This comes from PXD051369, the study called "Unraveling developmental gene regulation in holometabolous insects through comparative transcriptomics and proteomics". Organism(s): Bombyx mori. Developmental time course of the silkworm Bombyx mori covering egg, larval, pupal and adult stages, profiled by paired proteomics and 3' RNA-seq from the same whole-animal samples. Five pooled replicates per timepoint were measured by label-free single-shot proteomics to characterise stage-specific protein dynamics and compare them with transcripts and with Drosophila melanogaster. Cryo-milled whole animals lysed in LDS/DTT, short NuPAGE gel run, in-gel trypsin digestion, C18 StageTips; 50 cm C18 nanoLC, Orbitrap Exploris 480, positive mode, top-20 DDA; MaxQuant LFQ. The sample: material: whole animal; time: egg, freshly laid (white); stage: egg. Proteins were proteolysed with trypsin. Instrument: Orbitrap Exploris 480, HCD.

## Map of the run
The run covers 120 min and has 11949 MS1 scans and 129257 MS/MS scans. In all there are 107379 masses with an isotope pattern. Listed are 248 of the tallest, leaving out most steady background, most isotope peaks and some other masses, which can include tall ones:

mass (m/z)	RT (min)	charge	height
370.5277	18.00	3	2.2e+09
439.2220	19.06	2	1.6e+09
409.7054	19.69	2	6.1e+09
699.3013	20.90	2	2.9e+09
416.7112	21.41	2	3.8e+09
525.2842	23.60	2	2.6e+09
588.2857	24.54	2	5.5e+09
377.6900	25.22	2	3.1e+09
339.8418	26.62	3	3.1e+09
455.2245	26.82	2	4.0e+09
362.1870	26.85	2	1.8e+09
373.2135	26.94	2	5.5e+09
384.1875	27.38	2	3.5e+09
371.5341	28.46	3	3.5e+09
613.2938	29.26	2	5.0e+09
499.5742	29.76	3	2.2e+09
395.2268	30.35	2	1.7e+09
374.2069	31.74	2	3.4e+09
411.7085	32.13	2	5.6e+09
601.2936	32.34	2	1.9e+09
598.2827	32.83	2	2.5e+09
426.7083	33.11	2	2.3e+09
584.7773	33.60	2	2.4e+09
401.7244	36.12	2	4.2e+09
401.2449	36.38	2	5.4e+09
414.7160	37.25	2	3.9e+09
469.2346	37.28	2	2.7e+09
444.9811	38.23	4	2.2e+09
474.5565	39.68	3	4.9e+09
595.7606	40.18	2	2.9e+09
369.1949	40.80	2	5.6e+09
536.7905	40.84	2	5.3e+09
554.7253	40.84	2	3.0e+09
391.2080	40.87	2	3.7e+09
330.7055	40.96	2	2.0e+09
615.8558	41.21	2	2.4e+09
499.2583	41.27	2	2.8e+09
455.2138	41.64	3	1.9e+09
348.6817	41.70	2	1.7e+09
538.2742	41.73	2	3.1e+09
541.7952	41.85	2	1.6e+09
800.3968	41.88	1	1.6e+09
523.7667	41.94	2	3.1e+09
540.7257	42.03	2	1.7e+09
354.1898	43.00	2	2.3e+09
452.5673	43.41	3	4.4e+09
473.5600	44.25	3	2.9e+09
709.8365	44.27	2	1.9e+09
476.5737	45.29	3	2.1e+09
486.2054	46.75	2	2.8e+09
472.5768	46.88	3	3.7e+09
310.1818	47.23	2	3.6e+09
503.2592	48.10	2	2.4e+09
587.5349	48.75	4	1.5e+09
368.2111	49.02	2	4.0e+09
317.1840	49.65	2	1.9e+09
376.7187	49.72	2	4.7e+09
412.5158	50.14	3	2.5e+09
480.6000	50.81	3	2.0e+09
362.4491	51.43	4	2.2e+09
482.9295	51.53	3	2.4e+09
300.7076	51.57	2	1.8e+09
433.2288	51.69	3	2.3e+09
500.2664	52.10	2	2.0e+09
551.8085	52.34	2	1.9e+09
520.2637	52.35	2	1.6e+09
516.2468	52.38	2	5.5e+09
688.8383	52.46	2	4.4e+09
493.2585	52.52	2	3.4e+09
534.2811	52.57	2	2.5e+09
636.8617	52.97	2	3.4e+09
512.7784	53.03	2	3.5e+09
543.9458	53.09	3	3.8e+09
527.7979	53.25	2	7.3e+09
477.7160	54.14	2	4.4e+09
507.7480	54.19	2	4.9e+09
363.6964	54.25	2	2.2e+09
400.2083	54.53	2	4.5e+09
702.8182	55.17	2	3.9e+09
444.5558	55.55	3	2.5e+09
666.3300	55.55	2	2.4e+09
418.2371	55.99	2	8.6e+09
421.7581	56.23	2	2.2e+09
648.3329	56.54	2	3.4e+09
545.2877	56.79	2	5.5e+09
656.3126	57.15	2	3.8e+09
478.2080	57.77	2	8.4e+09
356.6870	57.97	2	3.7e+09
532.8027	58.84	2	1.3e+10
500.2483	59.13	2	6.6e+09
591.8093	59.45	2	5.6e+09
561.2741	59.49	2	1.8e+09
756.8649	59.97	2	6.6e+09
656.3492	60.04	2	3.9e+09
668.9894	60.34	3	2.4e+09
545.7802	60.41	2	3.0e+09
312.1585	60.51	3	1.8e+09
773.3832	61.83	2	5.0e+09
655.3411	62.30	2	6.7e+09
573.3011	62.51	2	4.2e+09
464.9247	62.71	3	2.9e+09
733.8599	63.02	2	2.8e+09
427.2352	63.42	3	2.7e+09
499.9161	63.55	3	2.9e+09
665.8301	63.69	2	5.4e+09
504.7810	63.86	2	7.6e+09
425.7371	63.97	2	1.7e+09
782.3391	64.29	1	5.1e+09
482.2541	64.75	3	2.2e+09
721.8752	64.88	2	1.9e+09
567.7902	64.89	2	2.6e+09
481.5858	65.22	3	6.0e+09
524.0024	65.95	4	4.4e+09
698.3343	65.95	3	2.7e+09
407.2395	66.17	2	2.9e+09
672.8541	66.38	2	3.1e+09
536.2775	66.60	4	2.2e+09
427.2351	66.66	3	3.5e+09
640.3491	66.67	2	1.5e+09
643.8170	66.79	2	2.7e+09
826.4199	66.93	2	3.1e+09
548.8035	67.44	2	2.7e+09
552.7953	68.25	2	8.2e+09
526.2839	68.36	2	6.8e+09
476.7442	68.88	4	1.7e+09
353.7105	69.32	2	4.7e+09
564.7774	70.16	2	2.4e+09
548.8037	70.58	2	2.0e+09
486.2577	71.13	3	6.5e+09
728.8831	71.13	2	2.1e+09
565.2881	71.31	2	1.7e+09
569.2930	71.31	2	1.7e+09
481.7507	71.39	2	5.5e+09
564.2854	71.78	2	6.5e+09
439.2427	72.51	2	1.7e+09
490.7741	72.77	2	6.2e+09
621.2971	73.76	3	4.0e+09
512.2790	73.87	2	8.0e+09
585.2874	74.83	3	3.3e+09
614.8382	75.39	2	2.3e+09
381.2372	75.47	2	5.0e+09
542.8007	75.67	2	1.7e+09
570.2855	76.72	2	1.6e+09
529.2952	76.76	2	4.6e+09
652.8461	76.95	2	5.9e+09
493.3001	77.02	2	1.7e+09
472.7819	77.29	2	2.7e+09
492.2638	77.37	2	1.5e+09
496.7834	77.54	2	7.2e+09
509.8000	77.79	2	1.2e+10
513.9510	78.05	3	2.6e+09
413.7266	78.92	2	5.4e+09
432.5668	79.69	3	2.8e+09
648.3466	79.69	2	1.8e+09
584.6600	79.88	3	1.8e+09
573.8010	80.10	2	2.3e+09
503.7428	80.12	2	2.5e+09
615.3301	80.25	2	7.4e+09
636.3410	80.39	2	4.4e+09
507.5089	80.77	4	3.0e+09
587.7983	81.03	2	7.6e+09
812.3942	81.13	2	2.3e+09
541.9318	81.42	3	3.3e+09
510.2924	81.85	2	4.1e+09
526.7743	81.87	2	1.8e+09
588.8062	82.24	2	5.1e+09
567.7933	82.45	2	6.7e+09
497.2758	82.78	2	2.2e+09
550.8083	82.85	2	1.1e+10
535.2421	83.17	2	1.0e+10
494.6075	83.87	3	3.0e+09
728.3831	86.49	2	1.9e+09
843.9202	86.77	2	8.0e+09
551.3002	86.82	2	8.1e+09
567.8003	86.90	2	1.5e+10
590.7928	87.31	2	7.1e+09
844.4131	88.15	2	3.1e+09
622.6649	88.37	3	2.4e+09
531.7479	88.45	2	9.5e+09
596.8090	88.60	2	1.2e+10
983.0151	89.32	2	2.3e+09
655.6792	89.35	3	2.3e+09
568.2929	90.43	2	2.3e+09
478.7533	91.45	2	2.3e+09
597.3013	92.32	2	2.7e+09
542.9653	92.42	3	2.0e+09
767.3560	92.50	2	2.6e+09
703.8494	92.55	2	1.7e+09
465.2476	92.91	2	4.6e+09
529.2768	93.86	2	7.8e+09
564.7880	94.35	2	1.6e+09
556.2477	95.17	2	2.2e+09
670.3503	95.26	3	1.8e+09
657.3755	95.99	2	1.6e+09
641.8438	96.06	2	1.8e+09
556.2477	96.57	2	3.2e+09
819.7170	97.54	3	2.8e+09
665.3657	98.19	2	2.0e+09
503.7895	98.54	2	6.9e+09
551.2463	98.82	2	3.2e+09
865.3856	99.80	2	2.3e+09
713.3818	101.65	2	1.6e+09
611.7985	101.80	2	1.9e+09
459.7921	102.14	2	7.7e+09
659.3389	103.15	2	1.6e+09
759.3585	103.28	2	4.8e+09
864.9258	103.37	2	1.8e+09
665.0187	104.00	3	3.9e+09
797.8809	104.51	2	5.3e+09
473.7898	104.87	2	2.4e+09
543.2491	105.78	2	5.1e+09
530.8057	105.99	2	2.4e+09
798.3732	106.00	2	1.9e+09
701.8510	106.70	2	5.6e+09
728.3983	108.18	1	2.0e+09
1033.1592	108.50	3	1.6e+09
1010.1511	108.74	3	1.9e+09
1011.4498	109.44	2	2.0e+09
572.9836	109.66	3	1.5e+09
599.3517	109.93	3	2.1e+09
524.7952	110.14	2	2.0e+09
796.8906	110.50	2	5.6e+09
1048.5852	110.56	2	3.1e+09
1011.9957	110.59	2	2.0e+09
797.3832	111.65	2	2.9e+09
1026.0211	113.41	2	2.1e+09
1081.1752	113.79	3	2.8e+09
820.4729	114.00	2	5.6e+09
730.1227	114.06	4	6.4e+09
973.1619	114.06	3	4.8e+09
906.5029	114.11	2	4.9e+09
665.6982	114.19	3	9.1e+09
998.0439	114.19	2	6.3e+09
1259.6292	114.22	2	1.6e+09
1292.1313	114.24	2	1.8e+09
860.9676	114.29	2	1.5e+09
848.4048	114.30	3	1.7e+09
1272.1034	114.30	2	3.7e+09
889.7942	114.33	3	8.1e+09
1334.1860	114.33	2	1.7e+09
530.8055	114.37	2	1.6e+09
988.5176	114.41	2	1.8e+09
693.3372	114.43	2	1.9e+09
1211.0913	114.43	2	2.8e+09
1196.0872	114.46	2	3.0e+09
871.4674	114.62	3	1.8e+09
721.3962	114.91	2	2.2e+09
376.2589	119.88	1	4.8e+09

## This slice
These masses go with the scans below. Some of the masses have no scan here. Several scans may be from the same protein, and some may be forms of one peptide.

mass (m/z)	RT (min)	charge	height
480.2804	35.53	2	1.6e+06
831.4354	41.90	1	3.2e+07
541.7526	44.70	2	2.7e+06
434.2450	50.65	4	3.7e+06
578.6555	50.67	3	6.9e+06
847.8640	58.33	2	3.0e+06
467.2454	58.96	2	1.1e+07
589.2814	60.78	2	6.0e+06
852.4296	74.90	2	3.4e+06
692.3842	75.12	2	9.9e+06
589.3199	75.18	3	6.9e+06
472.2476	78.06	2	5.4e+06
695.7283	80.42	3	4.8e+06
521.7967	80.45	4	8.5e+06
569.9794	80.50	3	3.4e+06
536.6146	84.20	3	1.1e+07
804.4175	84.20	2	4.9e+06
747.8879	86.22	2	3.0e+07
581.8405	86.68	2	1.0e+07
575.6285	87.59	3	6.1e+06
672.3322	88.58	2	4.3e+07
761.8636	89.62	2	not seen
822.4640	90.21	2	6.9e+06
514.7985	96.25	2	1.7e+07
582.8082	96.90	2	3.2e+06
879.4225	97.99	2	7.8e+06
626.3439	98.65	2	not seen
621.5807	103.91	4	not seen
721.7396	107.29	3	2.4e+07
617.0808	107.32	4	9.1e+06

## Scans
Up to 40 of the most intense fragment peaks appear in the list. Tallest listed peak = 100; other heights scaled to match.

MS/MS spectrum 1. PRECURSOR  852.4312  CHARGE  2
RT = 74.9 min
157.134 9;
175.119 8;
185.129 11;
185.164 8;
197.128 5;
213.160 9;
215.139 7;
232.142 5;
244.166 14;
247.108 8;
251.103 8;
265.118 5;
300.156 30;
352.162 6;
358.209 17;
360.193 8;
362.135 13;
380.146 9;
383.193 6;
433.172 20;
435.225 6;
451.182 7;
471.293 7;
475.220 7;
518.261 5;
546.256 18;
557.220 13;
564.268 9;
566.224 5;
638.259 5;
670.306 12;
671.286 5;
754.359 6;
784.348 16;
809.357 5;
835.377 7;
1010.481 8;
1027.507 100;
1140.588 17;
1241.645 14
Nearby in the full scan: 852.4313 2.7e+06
Top hit: IADYTLPNSEEINPK
Est. probability: 99%
Protein: Ubiquinone biosynthesis monooxygenase COQ6, mitochondrial (coq6, A0A8R2G905)
Fragment matches:
157.134	a2
185.129	b2
197.128	internal-TL-H2O
215.139	internal-TL
244.166	y2
247.108	internal-YT-H2O
265.118	internal-YT
300.156	b3
358.209	y3
362.135	internal-DYT-H2O
380.146	internal-DYT
451.182	internal-ADYT
471.293	y4
546.256	b5-H2O
557.220	internal-PNSEE
564.268	b5
670.306	internal-PNSEEI
1010.481	y9-NH3
1027.507	y9
1140.588	y10
1241.645	y11

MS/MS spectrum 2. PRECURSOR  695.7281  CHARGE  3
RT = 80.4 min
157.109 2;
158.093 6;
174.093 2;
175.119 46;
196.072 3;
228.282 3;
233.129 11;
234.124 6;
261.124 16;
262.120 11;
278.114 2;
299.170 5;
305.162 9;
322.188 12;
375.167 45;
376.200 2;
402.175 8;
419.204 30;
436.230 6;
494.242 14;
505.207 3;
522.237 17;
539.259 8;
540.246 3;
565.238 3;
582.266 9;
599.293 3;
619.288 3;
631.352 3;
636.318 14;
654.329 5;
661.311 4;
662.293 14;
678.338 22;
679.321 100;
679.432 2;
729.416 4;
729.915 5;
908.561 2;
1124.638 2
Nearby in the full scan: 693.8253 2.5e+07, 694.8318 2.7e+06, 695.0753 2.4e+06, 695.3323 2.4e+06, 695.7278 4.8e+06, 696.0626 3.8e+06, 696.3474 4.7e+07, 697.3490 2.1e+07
Top hit: IGQLSQPVHTDSGIHIILR with an M+1 precursor
Est. probability: 80%
Protein: Peptidyl-prolyl cis-trans isomerase (692898, Q2F5X0), if the peptide is right
Fragment matches:
157.109	y1-H2O
158.093	y1-NH3
175.119	y1
299.170	b3
631.352	y11++
729.416	y13++
729.915	y13++ isotope
908.561	y8
1124.638	y10

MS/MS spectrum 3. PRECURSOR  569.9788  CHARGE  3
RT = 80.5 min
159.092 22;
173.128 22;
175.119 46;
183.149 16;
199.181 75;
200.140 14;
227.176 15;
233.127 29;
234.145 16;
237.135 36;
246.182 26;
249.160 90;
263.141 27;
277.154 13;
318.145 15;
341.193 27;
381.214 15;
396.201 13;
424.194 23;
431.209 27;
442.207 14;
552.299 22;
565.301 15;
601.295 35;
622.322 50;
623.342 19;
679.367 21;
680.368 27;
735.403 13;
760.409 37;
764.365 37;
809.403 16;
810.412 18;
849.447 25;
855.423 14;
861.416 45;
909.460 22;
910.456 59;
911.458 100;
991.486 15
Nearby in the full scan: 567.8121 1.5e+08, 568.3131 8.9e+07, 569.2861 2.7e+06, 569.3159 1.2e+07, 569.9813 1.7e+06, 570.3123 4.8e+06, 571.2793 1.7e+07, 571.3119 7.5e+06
Top hit: VHPLAGQGVNLGFGDVK
Est. probability: 90%
Protein: Ubiquinone biosynthesis monooxygenase COQ6, mitochondrial (coq6, A0A8R2G905)
Fragment matches:
237.135	b2
246.182	y2
565.301	y5
622.322	y6
679.367	y14-NH3++
735.403	y7
760.409	b8
849.447	y8

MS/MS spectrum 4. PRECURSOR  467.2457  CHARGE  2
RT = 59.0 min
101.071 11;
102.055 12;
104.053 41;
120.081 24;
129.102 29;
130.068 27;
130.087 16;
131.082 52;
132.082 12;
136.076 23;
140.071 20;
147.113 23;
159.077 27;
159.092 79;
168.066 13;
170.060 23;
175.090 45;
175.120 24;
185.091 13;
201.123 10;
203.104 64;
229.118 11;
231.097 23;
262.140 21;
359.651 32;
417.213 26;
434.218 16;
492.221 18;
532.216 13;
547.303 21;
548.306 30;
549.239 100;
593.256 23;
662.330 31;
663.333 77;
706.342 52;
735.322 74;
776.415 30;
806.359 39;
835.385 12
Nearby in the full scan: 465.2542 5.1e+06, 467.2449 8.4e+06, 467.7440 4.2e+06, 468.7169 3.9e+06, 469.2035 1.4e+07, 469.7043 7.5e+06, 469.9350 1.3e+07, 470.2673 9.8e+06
Top hit: SAIDIVC(cam)R
Est. probability: 90%
Protein: Krueppel homolog 2 (A0A8R2AL93)
Fragment matches:
131.082	a2
159.077	b2
175.120	y1
434.218	y3
547.303	y4
662.330	y5

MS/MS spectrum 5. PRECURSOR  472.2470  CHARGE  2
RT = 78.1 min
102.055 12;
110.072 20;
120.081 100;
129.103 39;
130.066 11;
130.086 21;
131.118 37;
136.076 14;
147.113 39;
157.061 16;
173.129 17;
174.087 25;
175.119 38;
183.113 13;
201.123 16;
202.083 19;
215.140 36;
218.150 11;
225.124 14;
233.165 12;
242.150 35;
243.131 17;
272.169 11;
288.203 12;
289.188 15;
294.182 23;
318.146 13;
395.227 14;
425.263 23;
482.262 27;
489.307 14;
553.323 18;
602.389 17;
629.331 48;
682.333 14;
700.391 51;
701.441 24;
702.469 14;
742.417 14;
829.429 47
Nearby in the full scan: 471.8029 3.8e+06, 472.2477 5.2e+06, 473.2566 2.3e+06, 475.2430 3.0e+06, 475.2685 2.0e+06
Top hit: NSLFSTFK
Est. probability: 99%
Protein: Ubiquinone biosynthesis monooxygenase COQ6, mitochondrial (coq6, A0A8R2G905)
Fragment matches:
120.081	imm(F)
129.103	y1-H2O
130.086	y1-NH3
147.113	y1
174.087	a2
202.083	b2
294.182	y2
395.227	y3
482.262	y4
629.331	y5
742.417	y6

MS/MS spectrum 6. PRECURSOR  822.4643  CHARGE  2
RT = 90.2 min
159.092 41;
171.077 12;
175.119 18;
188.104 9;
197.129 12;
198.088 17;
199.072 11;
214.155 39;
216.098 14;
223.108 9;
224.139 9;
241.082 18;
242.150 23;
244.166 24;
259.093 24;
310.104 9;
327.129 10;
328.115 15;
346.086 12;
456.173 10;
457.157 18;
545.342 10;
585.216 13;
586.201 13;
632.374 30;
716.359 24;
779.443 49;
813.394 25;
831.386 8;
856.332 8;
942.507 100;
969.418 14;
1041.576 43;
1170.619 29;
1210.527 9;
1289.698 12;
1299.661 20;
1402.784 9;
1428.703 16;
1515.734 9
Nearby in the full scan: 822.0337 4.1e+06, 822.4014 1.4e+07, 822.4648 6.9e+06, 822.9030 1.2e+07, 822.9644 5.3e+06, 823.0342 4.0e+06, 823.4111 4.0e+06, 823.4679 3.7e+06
Top hit: QIITSTGALSLESVPK
Est. probability: 60%
Protein: Dihydrolipoyl dehydrogenase (692608, Q8MUB0), if the peptide is right
Fragment matches:
214.155	a2
224.139	b2-H2O
242.150	b2
244.166	y2
1170.619	y12-H2O
1289.698	y13
1402.784	y14
Likely interfering peptide: QSEEEVYFSASVLR/2 at m/z 822.40, with y1 175.119, b2 216.098, y5 545.342, y6 632.374, y7 779.443, y8 942.507, y9 1041.576, y11 1299.661, y12 1428.703, y13 1515.734

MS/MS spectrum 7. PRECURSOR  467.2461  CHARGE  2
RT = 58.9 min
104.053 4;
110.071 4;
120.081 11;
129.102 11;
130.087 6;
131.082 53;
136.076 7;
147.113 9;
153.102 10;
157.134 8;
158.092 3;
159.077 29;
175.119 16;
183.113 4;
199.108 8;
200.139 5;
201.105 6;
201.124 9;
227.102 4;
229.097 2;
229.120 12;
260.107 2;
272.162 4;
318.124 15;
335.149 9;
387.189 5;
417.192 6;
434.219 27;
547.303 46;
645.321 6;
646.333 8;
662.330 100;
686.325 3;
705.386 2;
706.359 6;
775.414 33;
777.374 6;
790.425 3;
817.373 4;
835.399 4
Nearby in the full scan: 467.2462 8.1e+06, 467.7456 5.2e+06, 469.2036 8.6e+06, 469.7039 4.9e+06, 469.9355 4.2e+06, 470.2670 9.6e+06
Same precursor as scan 4 and at about the same time. The peaks in common include that scan's b2, y1, y3, y4 and y5.
Top hit: SAIDIVC(cam)R
Est. probability: 99%
Protein: Krueppel homolog 2 (A0A8R2AL93)
Fragment matches:
131.082	a2
158.092	y1-NH3
159.077	b2
175.119	y1
201.124	internal-ID-CO
229.120	internal-ID
260.107	internal-VC(cam)
272.162	b3
318.124	y2-NH3
335.149	y2
387.189	b4
417.192	y3-NH3
434.219	y3
547.303	y4
662.330	y5
775.414	y6

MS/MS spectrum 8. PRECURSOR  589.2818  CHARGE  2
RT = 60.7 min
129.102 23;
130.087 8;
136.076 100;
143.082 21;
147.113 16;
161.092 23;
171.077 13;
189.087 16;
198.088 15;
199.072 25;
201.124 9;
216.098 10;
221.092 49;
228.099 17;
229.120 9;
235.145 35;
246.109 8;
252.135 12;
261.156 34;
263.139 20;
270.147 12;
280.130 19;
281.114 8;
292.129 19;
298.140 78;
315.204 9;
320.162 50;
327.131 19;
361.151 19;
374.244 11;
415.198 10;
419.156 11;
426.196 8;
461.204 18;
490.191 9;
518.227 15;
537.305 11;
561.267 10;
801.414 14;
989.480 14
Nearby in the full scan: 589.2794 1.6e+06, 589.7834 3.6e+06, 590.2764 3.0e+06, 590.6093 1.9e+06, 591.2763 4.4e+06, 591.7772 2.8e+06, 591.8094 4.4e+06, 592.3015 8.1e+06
Top hit: STGMTYYLNK
Est. probability: 99%
Protein: Peptidyl-prolyl cis-trans isomerase (692898, Q2F5X0)
Fragment matches:
129.102	y1-H2O
130.087	y1-NH3
136.076	imm(Y)
147.113	y1
161.092	a2
171.077	b2-H2O
189.087	b2
228.099	b3-H2O
246.109	b3
261.156	y2
374.244	y3
537.305	y4
801.414	y6
989.480	y8

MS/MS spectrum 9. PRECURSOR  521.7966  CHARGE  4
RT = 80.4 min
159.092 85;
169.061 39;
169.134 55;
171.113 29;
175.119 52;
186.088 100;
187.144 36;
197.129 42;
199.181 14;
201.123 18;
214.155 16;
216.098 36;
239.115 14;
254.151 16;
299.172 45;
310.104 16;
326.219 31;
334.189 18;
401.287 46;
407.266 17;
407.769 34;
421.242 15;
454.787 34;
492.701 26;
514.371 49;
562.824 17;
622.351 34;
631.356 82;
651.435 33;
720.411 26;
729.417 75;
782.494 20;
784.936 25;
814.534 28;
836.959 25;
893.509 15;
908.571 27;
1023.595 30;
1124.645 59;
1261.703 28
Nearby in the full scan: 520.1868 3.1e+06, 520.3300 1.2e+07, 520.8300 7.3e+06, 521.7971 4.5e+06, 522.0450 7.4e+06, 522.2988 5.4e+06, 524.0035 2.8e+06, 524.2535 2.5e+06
Top hit: IGQLSQPVHTDSGIHIILR
Est. probability: 99%
Protein: Peptidyl-prolyl cis-trans isomerase (692898, Q2F5X0)
Fragment matches:
169.134	internal-PV-CO
171.113	b2
175.119	y1
186.088	internal-GQ
197.129	internal-PV
201.123	internal-LS
216.098	internal-SQ
239.115	internal-HT
299.172	b3
326.219	y5++
334.189	internal-PVH
401.287	y3
421.242	y11+++
454.787	y8++
514.371	y4
562.824	y10++
622.351	y11-H2O++
631.356	y11++
651.435	y5
720.411	y13-H2O++
729.417	y13++
784.936	y14-NH3++
836.959	y15++
893.509	y16++
908.571	y8
1023.595	y9
1124.645	y10
1261.703	y11

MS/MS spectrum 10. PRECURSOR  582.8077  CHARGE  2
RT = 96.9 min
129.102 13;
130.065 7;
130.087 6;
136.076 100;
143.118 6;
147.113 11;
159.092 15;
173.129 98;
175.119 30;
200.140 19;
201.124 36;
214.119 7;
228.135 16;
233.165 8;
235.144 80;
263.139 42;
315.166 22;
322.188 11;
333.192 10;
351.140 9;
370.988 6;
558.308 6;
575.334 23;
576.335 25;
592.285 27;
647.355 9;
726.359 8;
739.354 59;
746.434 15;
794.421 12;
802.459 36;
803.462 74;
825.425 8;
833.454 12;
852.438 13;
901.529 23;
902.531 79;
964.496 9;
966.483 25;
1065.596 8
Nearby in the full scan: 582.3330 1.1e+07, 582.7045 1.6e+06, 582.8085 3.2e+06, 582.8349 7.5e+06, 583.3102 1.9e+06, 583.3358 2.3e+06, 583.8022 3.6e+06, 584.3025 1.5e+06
Top hit: SLMSSLNVWK
Est. probability: 99%
Protein: Ubiquinone biosynthesis monooxygenase COQ6, mitochondrial (coq6, A0A8R2G905)
Fragment matches:
129.102	y1-H2O
130.087	y1-NH3
147.113	y1
159.092	imm(W)
173.129	a2
201.124	b2
333.192	y2
833.454	y7
964.496	y8
Likely interfering peptide: SLNIFGSSWR/2 at m/z 583.80, with y1 175.119, b3 315.166, y5 592.285, y6 739.354, y7 852.438, y8 966.483

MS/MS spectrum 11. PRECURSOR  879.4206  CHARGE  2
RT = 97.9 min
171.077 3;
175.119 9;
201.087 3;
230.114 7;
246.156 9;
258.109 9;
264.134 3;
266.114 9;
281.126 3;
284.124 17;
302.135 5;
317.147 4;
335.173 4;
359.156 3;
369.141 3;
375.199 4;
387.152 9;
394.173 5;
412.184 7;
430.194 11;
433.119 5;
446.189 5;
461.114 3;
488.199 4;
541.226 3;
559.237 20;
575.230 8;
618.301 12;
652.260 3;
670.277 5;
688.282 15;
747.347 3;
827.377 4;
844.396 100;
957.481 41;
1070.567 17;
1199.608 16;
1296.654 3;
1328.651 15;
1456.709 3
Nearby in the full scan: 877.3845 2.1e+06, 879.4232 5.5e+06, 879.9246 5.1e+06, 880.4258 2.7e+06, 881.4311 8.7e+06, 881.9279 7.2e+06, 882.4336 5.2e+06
Top hit: (ac)-ASTQEEILPEGWEAR
Est. probability: 99%
Protein: Peptidyl-prolyl cis-trans isomerase (692898, Q2F5X0)
Fragment matches:
175.119	y1
201.087	b2
230.114	internal-TQ
246.156	y2
258.109	internal-QE
284.124	b3-H2O
302.135	b3
317.147	internal-STQ
359.156	internal-TQE
369.141	internal-QEE-H2O
375.199	y3
387.152	internal-QEE
412.184	b4-H2O
430.194	b4
446.189	internal-STQE
488.199	internal-TQEE
541.226	b5-H2O
559.237	b5
618.301	y5
688.282	b6
747.347	y6
827.377	y7-NH3
844.396	y7
957.481	y8
1070.567	y9
1199.608	y10
1328.651	y11
1456.709	y12

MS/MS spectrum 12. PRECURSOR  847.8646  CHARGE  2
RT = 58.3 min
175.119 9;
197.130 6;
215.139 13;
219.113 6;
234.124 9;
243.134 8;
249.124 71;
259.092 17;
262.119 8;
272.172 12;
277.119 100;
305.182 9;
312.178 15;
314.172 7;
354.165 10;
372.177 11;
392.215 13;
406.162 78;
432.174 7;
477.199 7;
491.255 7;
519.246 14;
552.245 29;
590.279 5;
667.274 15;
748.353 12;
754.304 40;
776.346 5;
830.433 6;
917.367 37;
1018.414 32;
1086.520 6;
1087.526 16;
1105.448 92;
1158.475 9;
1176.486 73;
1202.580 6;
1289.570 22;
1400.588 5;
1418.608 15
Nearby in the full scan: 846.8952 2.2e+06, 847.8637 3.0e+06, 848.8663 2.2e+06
Top hit: FEELASTYSDC(cam)SSAK
Est. probability: 99%
Protein: Peptidyl-prolyl cis-trans isomerase (692898, Q2F5X0)
Fragment matches:
215.139	internal-EL-CO
243.134	internal-EL
249.124	a2
259.092	internal-EE
277.119	b2
305.182	y3
314.172	internal-ELA
354.165	internal-EEL-H2O
372.177	internal-EEL
392.215	y4
406.162	b3
519.246	b4
552.245	y5
590.279	b5
667.274	y6
754.304	y7
917.367	y8
1018.414	y9
1105.448	y10
1158.475	y11-H2O
1176.486	y11
1289.570	y12
1418.608	y13

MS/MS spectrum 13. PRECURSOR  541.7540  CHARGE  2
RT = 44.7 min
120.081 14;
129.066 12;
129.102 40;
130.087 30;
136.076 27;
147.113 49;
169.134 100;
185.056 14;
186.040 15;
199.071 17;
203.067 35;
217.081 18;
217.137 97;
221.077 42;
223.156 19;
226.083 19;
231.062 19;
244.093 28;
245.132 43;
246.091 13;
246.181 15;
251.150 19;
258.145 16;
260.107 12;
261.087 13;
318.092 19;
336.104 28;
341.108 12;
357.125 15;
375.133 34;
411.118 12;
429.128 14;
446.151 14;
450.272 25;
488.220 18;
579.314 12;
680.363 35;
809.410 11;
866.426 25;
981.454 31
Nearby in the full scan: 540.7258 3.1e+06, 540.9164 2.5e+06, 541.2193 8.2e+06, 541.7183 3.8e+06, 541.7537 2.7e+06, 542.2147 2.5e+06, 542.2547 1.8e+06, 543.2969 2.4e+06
Top hit: TN(deam)GETEGFVK
Est. probability: 99%
Protein: Dihydrolipoyl dehydrogenase (692608, Q8MUB0)
Fragment matches:
120.081	imm(F)
129.102	y1-H2O
130.087	y1-NH3
147.113	y1
199.071	b2-H2O
217.081	b2
246.181	y2
450.272	y4
579.314	y5
680.363	y6
809.410	y7
866.426	y8
981.454	y9

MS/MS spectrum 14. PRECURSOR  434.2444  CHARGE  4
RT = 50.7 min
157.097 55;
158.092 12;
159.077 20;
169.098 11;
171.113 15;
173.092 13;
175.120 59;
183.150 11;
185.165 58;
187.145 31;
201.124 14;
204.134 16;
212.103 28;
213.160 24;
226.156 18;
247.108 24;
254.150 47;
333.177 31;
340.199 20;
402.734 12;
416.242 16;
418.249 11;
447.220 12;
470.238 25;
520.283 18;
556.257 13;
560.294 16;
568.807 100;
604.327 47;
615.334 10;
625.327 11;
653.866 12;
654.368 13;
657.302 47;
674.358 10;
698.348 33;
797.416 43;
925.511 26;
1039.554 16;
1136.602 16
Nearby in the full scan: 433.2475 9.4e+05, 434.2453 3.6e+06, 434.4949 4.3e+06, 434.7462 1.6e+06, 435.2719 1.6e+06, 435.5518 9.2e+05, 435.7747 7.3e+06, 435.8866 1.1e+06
Top hit: GVGTIVAPNKVEVHGEK
Est. probability: 99%
Protein: Dihydrolipoyl dehydrogenase (692608, Q8MUB0)
Fragment matches:
157.097	b2
159.077	internal-GT
169.098	internal-AP
171.113	internal-VA
185.165	internal-IV-CO
212.103	internal-PN
213.160	internal-IV
333.177	y3
340.199	internal-PNK
470.238	y4
520.283	y9++
560.294	y10-NH3++
568.807	y10++
604.327	y11++
653.866	y12++
654.368	y12++ isotope
698.348	y6
797.416	y7
925.511	y8
1039.554	y9
1136.602	y10

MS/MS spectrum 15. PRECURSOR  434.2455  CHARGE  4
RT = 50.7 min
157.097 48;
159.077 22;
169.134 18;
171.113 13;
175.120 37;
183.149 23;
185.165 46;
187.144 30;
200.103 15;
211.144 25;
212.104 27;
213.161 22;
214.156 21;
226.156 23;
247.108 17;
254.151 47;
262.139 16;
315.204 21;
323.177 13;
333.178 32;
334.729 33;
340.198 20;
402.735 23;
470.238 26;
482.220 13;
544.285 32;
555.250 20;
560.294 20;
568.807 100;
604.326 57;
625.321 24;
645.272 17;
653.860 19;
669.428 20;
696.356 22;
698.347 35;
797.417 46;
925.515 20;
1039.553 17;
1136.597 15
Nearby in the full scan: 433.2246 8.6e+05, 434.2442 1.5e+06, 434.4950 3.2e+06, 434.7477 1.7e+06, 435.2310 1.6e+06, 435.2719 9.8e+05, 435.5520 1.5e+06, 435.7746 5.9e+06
Same precursor as scan 14 and at about the same time. The peaks in common include scan 14's y6, y7, y8, y9, y10, y10++, y11++ and y12++.
Top hit: GVGTIVAPNKVEVHGEK
Est. probability: 99%
Protein: Dihydrolipoyl dehydrogenase (692608, Q8MUB0)
Fragment matches:
157.097	b2
333.178	y3
340.198	internal-PNK
470.238	y4
560.294	y10-NH3++
568.807	y10++
604.326	y11++
653.860	y12++
698.347	y6
797.417	y7
925.515	y8
1039.553	y9
1136.597	y10

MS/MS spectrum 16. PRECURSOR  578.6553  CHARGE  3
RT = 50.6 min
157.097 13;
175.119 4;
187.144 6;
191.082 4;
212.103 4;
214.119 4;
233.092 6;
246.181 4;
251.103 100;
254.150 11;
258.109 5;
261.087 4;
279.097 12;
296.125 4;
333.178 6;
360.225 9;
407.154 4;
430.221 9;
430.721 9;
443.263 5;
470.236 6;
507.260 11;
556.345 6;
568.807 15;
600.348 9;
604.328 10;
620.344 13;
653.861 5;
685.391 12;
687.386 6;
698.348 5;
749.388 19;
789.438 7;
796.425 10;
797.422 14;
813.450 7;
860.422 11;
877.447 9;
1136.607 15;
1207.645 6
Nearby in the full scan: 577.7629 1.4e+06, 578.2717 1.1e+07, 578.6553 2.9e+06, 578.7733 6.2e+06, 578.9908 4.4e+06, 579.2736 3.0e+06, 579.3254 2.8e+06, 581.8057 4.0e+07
The same neutral mass as scan 14, in a different charge state and at about the same time. Recurring here: scan 14's y3, y4, y6, y7, y10, y10++, y11++ and y12++.
Top hit: GVGTIVAPNKVEVHGEK
Est. probability: 99%
Protein: Dihydrolipoyl dehydrogenase (692608, Q8MUB0)
Fragment matches:
157.097	b2
214.119	b3
333.178	y3
470.236	y4
568.807	y10++
604.328	y11++
653.861	y12++
698.348	y6
789.438	y15++
797.422	y7
1136.607	y10
1207.645	y11
Likely interfering peptide: DYQELM(ox)NVK/2 at m/z 578.27, with y2 246.181, b2 279.097, y3 360.225, b3 407.154, y4 507.260, y5 620.344, y6 749.388, y7 877.447

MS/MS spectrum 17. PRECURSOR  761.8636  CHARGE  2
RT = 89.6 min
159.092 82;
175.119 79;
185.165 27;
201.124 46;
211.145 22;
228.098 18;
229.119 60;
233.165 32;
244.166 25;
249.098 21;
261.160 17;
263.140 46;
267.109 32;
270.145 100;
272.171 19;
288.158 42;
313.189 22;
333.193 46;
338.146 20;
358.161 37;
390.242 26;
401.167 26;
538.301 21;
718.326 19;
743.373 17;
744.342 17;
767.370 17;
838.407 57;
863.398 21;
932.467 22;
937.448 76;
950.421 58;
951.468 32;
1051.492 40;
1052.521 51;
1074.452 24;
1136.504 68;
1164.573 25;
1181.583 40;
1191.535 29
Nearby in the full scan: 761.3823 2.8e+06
Top hit: SSLVWSTWEDNAK
Est. probability: 90%
Protein: Ubiquinone biosynthesis monooxygenase COQ6, mitochondrial (coq6, A0A8R2G905)
Fragment matches:
159.092	imm(W)
201.124	y2-NH3
270.145	b3-H2O
288.158	b3
743.373	b7-H2O
744.342	y6-H2O
863.398	y7
950.421	y8
1136.504	y9
1191.535	b10

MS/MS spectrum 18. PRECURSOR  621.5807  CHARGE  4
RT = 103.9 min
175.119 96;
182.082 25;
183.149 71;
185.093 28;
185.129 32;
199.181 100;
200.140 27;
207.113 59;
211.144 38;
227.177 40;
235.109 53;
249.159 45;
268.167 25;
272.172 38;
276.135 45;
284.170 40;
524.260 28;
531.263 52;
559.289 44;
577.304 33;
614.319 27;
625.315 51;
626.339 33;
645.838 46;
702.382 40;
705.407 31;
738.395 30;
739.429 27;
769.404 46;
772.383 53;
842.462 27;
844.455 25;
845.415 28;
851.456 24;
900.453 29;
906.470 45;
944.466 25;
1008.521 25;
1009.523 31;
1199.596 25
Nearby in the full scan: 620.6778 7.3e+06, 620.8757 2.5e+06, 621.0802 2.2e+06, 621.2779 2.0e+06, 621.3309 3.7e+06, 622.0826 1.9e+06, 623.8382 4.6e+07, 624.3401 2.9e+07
Top hit: FQTTVPGIYAIGDVIHGPM(ox)LAHK with an M+2 precursor
Est. probability: 85%
Protein: Dihydrolipoyl dehydrogenase (692608, Q8MUB0)
Fragment matches:
268.167	internal-PGI
276.135	b2
284.170	y2
559.289	b5-H2O
577.304	b5
645.838	y12++
702.382	y13++
705.407	y7-CH4SO
769.404	y7
842.462	y8-CH4SO
844.455	b8
906.470	y8

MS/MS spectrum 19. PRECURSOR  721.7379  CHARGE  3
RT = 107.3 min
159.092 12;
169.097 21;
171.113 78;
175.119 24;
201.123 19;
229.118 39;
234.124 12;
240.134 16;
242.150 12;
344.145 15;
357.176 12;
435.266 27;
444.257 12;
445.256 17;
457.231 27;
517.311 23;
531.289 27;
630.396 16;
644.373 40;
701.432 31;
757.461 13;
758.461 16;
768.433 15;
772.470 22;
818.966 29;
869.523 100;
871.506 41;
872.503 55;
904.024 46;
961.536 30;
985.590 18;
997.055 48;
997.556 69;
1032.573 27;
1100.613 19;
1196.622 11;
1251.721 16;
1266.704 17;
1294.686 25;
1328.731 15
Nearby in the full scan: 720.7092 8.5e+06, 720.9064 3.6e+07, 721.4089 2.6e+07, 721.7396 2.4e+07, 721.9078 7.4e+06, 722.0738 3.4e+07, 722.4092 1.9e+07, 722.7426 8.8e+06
Top hit: VAADGLTQRPWVPAALASALR
Est. probability: 99%
Protein: Krueppel homolog 2 (A0A8R2AL93)
Fragment matches:
159.092	imm(W)
169.097	internal-PA
171.113	b2
175.119	y1
240.134	internal-PAA
242.150	b3
357.176	b4
435.266	y9++
517.311	y5
630.396	y6
701.432	y7
772.470	y8
818.966	y15++
869.523	y9
904.024	y17++
961.536	y18++
997.055	y19++
997.556	y19++ isotope
1032.573	y20++
1251.721	y12
1266.704	a12
1294.686	b12

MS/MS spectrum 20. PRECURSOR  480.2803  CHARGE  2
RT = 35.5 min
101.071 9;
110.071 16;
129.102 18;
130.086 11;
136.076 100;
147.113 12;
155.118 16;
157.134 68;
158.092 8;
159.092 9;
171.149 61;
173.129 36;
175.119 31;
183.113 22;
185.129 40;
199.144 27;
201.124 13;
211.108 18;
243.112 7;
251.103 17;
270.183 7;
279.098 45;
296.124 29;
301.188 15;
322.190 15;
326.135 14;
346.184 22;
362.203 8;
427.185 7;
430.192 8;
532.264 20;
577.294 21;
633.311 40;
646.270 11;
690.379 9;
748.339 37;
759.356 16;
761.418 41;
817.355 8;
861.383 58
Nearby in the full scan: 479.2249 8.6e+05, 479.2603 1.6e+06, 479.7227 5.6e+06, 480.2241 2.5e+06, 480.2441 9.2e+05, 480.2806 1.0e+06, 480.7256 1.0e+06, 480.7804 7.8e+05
Top hit: VVALSQNTK
Est. probability: 99%
Protein: Ubiquinone biosynthesis monooxygenase COQ6, mitochondrial (coq6, A0A8R2G905)
Fragment matches:
101.071	imm(Q)
129.102	y1-H2O
130.086	y1-NH3
147.113	y1
171.149	a2
199.144	b2
270.183	b3
362.203	y3
577.294	y5
690.379	y6
761.418	y7

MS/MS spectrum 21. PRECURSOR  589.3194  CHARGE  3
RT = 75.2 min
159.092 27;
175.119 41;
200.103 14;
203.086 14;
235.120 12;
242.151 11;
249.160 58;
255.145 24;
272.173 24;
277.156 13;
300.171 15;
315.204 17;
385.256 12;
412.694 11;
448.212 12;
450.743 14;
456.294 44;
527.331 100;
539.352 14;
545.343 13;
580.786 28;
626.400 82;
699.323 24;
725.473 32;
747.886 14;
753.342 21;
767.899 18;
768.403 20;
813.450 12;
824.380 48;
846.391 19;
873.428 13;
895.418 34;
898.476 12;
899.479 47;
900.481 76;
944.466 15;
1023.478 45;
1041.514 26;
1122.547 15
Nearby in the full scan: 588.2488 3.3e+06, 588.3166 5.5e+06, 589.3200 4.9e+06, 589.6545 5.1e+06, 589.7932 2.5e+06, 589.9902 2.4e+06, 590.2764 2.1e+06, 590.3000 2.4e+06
Top hit: unknown

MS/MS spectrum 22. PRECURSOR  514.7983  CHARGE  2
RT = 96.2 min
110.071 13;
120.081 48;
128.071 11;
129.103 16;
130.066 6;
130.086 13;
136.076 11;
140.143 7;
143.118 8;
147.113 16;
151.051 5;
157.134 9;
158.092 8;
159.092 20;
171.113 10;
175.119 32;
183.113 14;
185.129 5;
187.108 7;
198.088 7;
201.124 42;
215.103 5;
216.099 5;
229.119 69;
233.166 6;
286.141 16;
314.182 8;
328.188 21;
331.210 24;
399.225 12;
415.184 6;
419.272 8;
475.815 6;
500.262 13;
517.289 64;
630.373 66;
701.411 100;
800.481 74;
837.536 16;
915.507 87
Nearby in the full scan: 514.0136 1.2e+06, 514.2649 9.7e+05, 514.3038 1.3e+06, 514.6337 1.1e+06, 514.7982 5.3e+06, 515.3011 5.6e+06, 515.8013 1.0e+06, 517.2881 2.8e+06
Top hit: IDVALWGVR
Est. probability: 99%
Protein: Krueppel homolog 2 (A0A8R2AL93)
Fragment matches:
143.118	internal-VA-CO
157.134	internal-AL-CO
158.092	y1-NH3
159.092	imm(W)
171.113	internal-VA
175.119	y1
185.129	internal-AL
187.108	internal-DV-CO
201.124	a2
215.103	internal-DV
229.119	b2
286.141	internal-DVA
314.182	y3-NH3
328.188	b3
331.210	y3
399.225	b4
500.262	y4-NH3
517.289	y4
630.373	y5
701.411	y6
800.481	y7
915.507	y8

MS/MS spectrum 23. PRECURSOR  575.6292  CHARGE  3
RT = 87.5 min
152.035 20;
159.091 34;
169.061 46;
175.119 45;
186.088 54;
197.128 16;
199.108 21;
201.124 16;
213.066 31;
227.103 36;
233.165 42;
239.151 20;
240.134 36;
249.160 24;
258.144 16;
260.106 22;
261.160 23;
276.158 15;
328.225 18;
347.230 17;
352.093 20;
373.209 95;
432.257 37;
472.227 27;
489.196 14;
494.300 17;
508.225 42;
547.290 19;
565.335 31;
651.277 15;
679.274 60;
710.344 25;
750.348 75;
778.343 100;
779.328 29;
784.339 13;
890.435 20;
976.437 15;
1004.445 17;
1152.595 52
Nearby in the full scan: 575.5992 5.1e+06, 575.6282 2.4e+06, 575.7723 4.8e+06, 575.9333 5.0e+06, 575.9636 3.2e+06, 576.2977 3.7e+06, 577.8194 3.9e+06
Top hit: GQMQKPFEDVAFSLK
Est. probability: 90%
Protein: Peptidyl-prolyl cis-trans isomerase (692898, Q2F5X0)
Fragment matches:
169.061	b2-NH3
186.088	b2
347.230	y3
494.300	y4
565.335	y5
1152.595	y10

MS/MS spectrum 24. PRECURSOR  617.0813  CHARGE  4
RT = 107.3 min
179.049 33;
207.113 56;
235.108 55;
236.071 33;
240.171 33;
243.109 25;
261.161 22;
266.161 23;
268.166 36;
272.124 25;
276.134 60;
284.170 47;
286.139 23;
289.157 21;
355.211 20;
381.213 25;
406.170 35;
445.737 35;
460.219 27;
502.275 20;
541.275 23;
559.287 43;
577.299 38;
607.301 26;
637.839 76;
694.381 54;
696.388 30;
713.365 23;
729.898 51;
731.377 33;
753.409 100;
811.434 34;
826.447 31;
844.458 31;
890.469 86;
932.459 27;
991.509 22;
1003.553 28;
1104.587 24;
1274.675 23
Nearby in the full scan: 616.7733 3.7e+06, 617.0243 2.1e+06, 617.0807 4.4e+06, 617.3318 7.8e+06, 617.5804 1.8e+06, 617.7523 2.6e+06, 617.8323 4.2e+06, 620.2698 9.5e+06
Top hit: FQTTVPGIYAIGDVIHGPMLAHK
Est. probability: 99%
Protein: Dihydrolipoyl dehydrogenase (692608, Q8MUB0)
Fragment matches:
207.113	internal-YA-CO
235.108	internal-YA
266.161	y2-H2O
268.166	internal-PGI
272.124	internal-GDV
276.134	b2
284.170	y2
286.139	internal-IGD
355.211	y3
445.737	y8++
460.219	b4-H2O
502.275	y9++
559.287	b5-H2O
577.299	b5
637.839	y12++
694.381	y13++
696.388	y6
713.365	b7-H2O
729.898	y14++
731.377	b7
753.409	y7
811.434	y15++
826.447	b8-H2O
844.458	b8
890.469	y8
1003.553	y9
1274.675	y12

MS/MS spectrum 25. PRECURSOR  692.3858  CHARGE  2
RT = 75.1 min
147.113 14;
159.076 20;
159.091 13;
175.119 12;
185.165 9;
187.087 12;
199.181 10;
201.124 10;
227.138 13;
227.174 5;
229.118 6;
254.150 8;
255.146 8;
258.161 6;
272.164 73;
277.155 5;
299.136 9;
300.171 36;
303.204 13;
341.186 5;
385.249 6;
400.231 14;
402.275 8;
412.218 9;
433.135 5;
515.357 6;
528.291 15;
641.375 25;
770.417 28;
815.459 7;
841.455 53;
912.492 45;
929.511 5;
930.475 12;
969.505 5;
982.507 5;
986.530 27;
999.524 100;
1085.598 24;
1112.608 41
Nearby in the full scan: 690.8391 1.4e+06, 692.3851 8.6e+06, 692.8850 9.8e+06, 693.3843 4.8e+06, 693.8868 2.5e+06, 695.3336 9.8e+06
Top hit: SAILSAAELQQPR
Est. probability: 75%
Fragment matches:
159.076	b2
175.119	y1
199.181	internal-IL-CO
201.124	internal-LS
227.174	internal-IL
254.150	b3-H2O
255.146	y2-NH3
272.164	b3
385.249	b4
400.231	y3
528.291	y4
641.375	y5
770.417	y6
841.455	y7
912.492	y8
982.507	y9-NH3
999.524	y9
1112.608	b11

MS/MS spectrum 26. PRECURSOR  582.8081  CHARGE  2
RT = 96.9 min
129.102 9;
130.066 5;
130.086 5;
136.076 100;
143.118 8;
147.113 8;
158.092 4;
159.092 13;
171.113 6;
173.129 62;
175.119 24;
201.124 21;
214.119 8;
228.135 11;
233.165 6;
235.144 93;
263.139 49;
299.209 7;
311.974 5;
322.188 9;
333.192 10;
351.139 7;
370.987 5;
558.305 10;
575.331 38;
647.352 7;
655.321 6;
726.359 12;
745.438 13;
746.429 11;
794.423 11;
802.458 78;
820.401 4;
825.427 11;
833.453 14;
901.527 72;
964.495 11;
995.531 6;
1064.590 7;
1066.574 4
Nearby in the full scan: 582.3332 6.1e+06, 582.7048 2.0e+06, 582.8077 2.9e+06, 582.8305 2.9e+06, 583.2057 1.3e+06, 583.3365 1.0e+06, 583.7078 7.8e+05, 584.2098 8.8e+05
The same precursor as scan 10 and at about the same time. Recurring here: scan 10's b2, y1, y2, y7 and y8.
Top hit: SLMSSLNVWK
Est. probability: 99%
Protein: Ubiquinone biosynthesis monooxygenase COQ6, mitochondrial (coq6, A0A8R2G905)
Fragment matches:
129.102	y1-H2O
130.086	y1-NH3
147.113	y1
159.092	imm(W)
173.129	a2
201.124	b2
333.192	y2
833.453	y7
964.495	y8
Likely interfering peptide: VYVGGLPFGVR/2 at m/z 582.33, with y1 175.119, b2 263.139, y5 575.331, y7 745.438, y8 802.458, y9 901.527, y10 1064.590

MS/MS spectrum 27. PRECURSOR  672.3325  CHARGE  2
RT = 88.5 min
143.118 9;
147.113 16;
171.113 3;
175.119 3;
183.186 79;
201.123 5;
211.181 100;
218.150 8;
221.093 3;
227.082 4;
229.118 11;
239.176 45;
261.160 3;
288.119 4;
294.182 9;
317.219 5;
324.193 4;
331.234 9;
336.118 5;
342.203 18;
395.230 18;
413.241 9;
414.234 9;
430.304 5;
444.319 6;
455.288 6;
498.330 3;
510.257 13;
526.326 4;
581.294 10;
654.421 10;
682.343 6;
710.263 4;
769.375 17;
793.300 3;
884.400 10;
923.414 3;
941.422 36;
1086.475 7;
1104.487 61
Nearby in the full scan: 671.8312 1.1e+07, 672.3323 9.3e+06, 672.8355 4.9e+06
Top hit: unidentified

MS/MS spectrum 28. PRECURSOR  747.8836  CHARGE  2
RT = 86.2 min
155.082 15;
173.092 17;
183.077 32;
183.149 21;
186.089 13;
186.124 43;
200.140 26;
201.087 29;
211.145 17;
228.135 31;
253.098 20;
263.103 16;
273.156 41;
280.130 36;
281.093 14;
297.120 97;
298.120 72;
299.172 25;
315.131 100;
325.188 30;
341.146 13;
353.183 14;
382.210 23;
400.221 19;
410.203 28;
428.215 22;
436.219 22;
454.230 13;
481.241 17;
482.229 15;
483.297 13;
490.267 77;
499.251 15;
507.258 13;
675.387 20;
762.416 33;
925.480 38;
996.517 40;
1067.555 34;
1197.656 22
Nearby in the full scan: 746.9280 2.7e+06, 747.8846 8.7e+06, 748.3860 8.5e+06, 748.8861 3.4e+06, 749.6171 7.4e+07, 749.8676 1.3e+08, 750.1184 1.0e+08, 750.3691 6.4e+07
Top hit: EANLAAYSGKPINF
Est. probability: 99%
Protein: Dihydrolipoyl dehydrogenase (692608, Q8MUB0)
Fragment matches:
173.092	a2
183.077	b2-H2O
183.149	internal-PI-CO
186.089	internal-AN
186.124	internal-GK
200.140	internal-NL-CO
201.087	b2
211.145	internal-PI
228.135	internal-NL
263.103	y2-NH3
273.156	internal-SGK
280.130	y2
297.120	b3-H2O
299.172	internal-ANL
315.131	b3
325.188	internal-PIN
400.221	a4
410.203	b4-H2O
428.215	b4
436.219	internal-YSGK
481.241	b5-H2O
482.229	b5-NH3
490.267	y4
499.251	b5
675.387	y6
762.416	y7
925.480	y8
996.517	y9
1067.555	y10

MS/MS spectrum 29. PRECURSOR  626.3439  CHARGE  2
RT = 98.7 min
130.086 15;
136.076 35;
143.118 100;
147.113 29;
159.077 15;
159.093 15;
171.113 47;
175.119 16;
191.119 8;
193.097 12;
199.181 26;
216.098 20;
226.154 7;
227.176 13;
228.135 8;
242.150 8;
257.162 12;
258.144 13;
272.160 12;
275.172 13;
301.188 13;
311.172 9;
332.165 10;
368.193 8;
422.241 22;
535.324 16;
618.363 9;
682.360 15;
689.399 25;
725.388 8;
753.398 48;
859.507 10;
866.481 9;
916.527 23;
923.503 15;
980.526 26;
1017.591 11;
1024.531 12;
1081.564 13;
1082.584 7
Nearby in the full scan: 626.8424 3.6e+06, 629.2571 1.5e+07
Top hit: GLTGGIAM(ox)LFQK
Est. probability: 99%
Protein: Dihydrolipoyl dehydrogenase (692608, Q8MUB0)
Fragment matches:
130.086	y1-NH3
143.118	a2
147.113	y1
159.077	internal-TG
171.113	b2
216.098	internal-TGG
228.135	internal-GGI
242.150	internal-GIA
257.162	y2-H2O
258.144	y2-NH3
272.160	b3
275.172	y2
311.172	b4-H2O
332.165	internal-IAM(ox)
368.193	b5-H2O
422.241	y3
535.324	y4
618.363	y5-CH4SO
682.360	y5
689.399	y6-CH4SO
753.398	y6
859.507	y8-CH4SO
866.481	y7
916.527	y9-CH4SO
923.503	y8
980.526	y9
1081.564	y10

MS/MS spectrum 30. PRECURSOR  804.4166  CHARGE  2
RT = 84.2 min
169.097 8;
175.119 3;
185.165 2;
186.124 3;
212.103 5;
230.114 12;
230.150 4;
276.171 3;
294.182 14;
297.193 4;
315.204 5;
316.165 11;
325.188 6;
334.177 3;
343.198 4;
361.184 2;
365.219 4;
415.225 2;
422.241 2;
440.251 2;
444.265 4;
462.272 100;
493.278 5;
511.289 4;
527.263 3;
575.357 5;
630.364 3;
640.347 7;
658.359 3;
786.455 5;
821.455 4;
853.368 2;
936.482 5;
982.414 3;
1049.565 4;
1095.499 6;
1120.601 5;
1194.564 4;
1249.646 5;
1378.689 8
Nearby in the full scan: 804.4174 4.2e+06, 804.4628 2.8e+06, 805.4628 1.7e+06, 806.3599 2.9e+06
Top hit: TKEEALDILQEYR
Est. probability: 90%
Protein: Peptidyl-prolyl cis-trans isomerase (692898, Q2F5X0)
Fragment matches:
175.119	y1
230.150	b2
821.455	y6
936.482	y7
1049.565	y8
1120.601	y9
1249.646	y10
1378.689	y11
Likely interfering peptide: VTDVVLETEFDGER/2 at m/z 804.89, with y3 361.184, y7 853.368, y8 982.414, y9 1095.499, y10 1194.564

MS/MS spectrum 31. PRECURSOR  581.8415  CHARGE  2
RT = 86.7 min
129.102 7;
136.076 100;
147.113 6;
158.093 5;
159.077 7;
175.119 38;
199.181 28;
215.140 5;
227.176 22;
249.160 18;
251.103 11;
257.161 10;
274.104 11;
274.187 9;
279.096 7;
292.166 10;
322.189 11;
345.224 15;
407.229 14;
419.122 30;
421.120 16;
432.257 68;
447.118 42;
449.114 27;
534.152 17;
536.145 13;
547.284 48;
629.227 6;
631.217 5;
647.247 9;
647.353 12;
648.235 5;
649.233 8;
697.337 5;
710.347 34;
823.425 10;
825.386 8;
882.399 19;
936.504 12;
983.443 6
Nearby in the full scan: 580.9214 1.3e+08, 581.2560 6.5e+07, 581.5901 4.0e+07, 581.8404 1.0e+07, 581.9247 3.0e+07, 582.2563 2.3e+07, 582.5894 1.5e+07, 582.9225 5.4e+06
Top hit: ILLLESSPYK
Est. probability: 99%
Protein: Ubiquinone biosynthesis monooxygenase COQ6, mitochondrial (coq6, A0A8R2G905)
Fragment matches:
129.102	y1-H2O
136.076	imm(Y)
147.113	y1
199.181	a2
227.176	b2
292.166	y2-H2O
407.229	y3
823.425	y7
936.504	y8

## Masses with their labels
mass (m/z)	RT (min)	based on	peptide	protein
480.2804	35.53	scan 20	VVALSQNTK	coq6
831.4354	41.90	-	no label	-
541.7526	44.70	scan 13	TN(deam)GETEGFVK	Dihydrolipoyl dehydrogenase (Q8MUB0)
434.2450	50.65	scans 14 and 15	GVGTIVAPNKVEVHGEK	Dihydrolipoyl dehydrogenase (Q8MUB0)
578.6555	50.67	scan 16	GVGTIVAPNKVEVHGEK	Dihydrolipoyl dehydrogenase (Q8MUB0)
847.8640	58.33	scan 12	FEELASTYSDC(cam)SSAK	Peptidyl-prolyl cis-trans isomerase (Q2F5X0)
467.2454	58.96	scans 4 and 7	SAIDIVC(cam)R	Krueppel homolog 2 (A0A8R2AL93)
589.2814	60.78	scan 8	STGMTYYLNK	Peptidyl-prolyl cis-trans isomerase (Q2F5X0)
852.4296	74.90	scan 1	IADYTLPNSEEINPK	coq6
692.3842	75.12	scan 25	SAILSAAELQQPR (uncertain)	-
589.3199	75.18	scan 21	no label	-
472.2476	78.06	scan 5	NSLFSTFK	coq6
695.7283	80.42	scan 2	IGQLSQPVHTDSGIHIILR with an M+1 precursor (uncertain)	Peptidyl-prolyl cis-trans isomerase (Q2F5X0), if the peptide is right
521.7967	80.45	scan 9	IGQLSQPVHTDSGIHIILR	Peptidyl-prolyl cis-trans isomerase (Q2F5X0)
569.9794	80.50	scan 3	VHPLAGQGVNLGFGDVK	coq6
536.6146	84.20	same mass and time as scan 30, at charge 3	TKEEALDILQEYR	Peptidyl-prolyl cis-trans isomerase (Q2F5X0)
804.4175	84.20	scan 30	TKEEALDILQEYR	Peptidyl-prolyl cis-trans isomerase (Q2F5X0)
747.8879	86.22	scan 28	EANLAAYSGKPINF	Dihydrolipoyl dehydrogenase (Q8MUB0)
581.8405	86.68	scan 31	ILLLESSPYK	coq6
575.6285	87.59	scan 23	GQMQKPFEDVAFSLK	Peptidyl-prolyl cis-trans isomerase (Q2F5X0)
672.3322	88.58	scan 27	no label	-
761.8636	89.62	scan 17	SSLVWSTWEDNAK	coq6
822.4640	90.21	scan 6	QIITSTGALSLESVPK (uncertain)	Dihydrolipoyl dehydrogenase (Q8MUB0), if the peptide is right
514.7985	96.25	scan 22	IDVALWGVR	Krueppel homolog 2 (A0A8R2AL93)
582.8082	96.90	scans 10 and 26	SLMSSLNVWK	coq6
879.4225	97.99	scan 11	(ac)-ASTQEEILPEGWEAR	Peptidyl-prolyl cis-trans isomerase (Q2F5X0)
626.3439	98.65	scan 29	GLTGGIAM(ox)LFQK	Dihydrolipoyl dehydrogenase (Q8MUB0)
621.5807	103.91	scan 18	FQTTVPGIYAIGDVIHGPM(ox)LAHK with an M+2 precursor	Dihydrolipoyl dehydrogenase (Q8MUB0)
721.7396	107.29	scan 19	VAADGLTQRPWVPAALASALR	Krueppel homolog 2 (A0A8R2AL93)
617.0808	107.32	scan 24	FQTTVPGIYAIGDVIHGPMLAHK	Dihydrolipoyl dehydrogenase (Q8MUB0)

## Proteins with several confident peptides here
- Scans 1, 3, 5, 10, 17, 20, 26 and 31: 7 peptides of Ubiquinone biosynthesis monooxygenase COQ6, mitochondrial (coq6, A0A8R2G905). These scans cover residues 61-78, 90-108, 177-191, 270-282 and 374-390 of its 471 residues.
- Scans 4, 7, 19 and 22: 3 peptides of Krueppel homolog 2 (A0A8R2AL93). These scans cover residues 29-37 and 219-247 of its 257 residues.
- Scans 8, 9, 11, 12, 23 and 30: 6 peptides of Peptidyl-prolyl cis-trans isomerase (692898, Q2F5X0). These scans cover residues 2-16, 20-29, 87-99, 109-123 and 134-167 of its 169 residues. Scan 2 may belong here too.
- Scans 13, 14, 15, 16, 18, 24, 28 and 29: 5 peptides of Dihydrolipoyl dehydrogenase (692608, Q8MUB0). These scans cover residues 122-133, 141-157, 330-352, 418-427 and 483-496 of its 496 residues. Scan 6 may belong here too.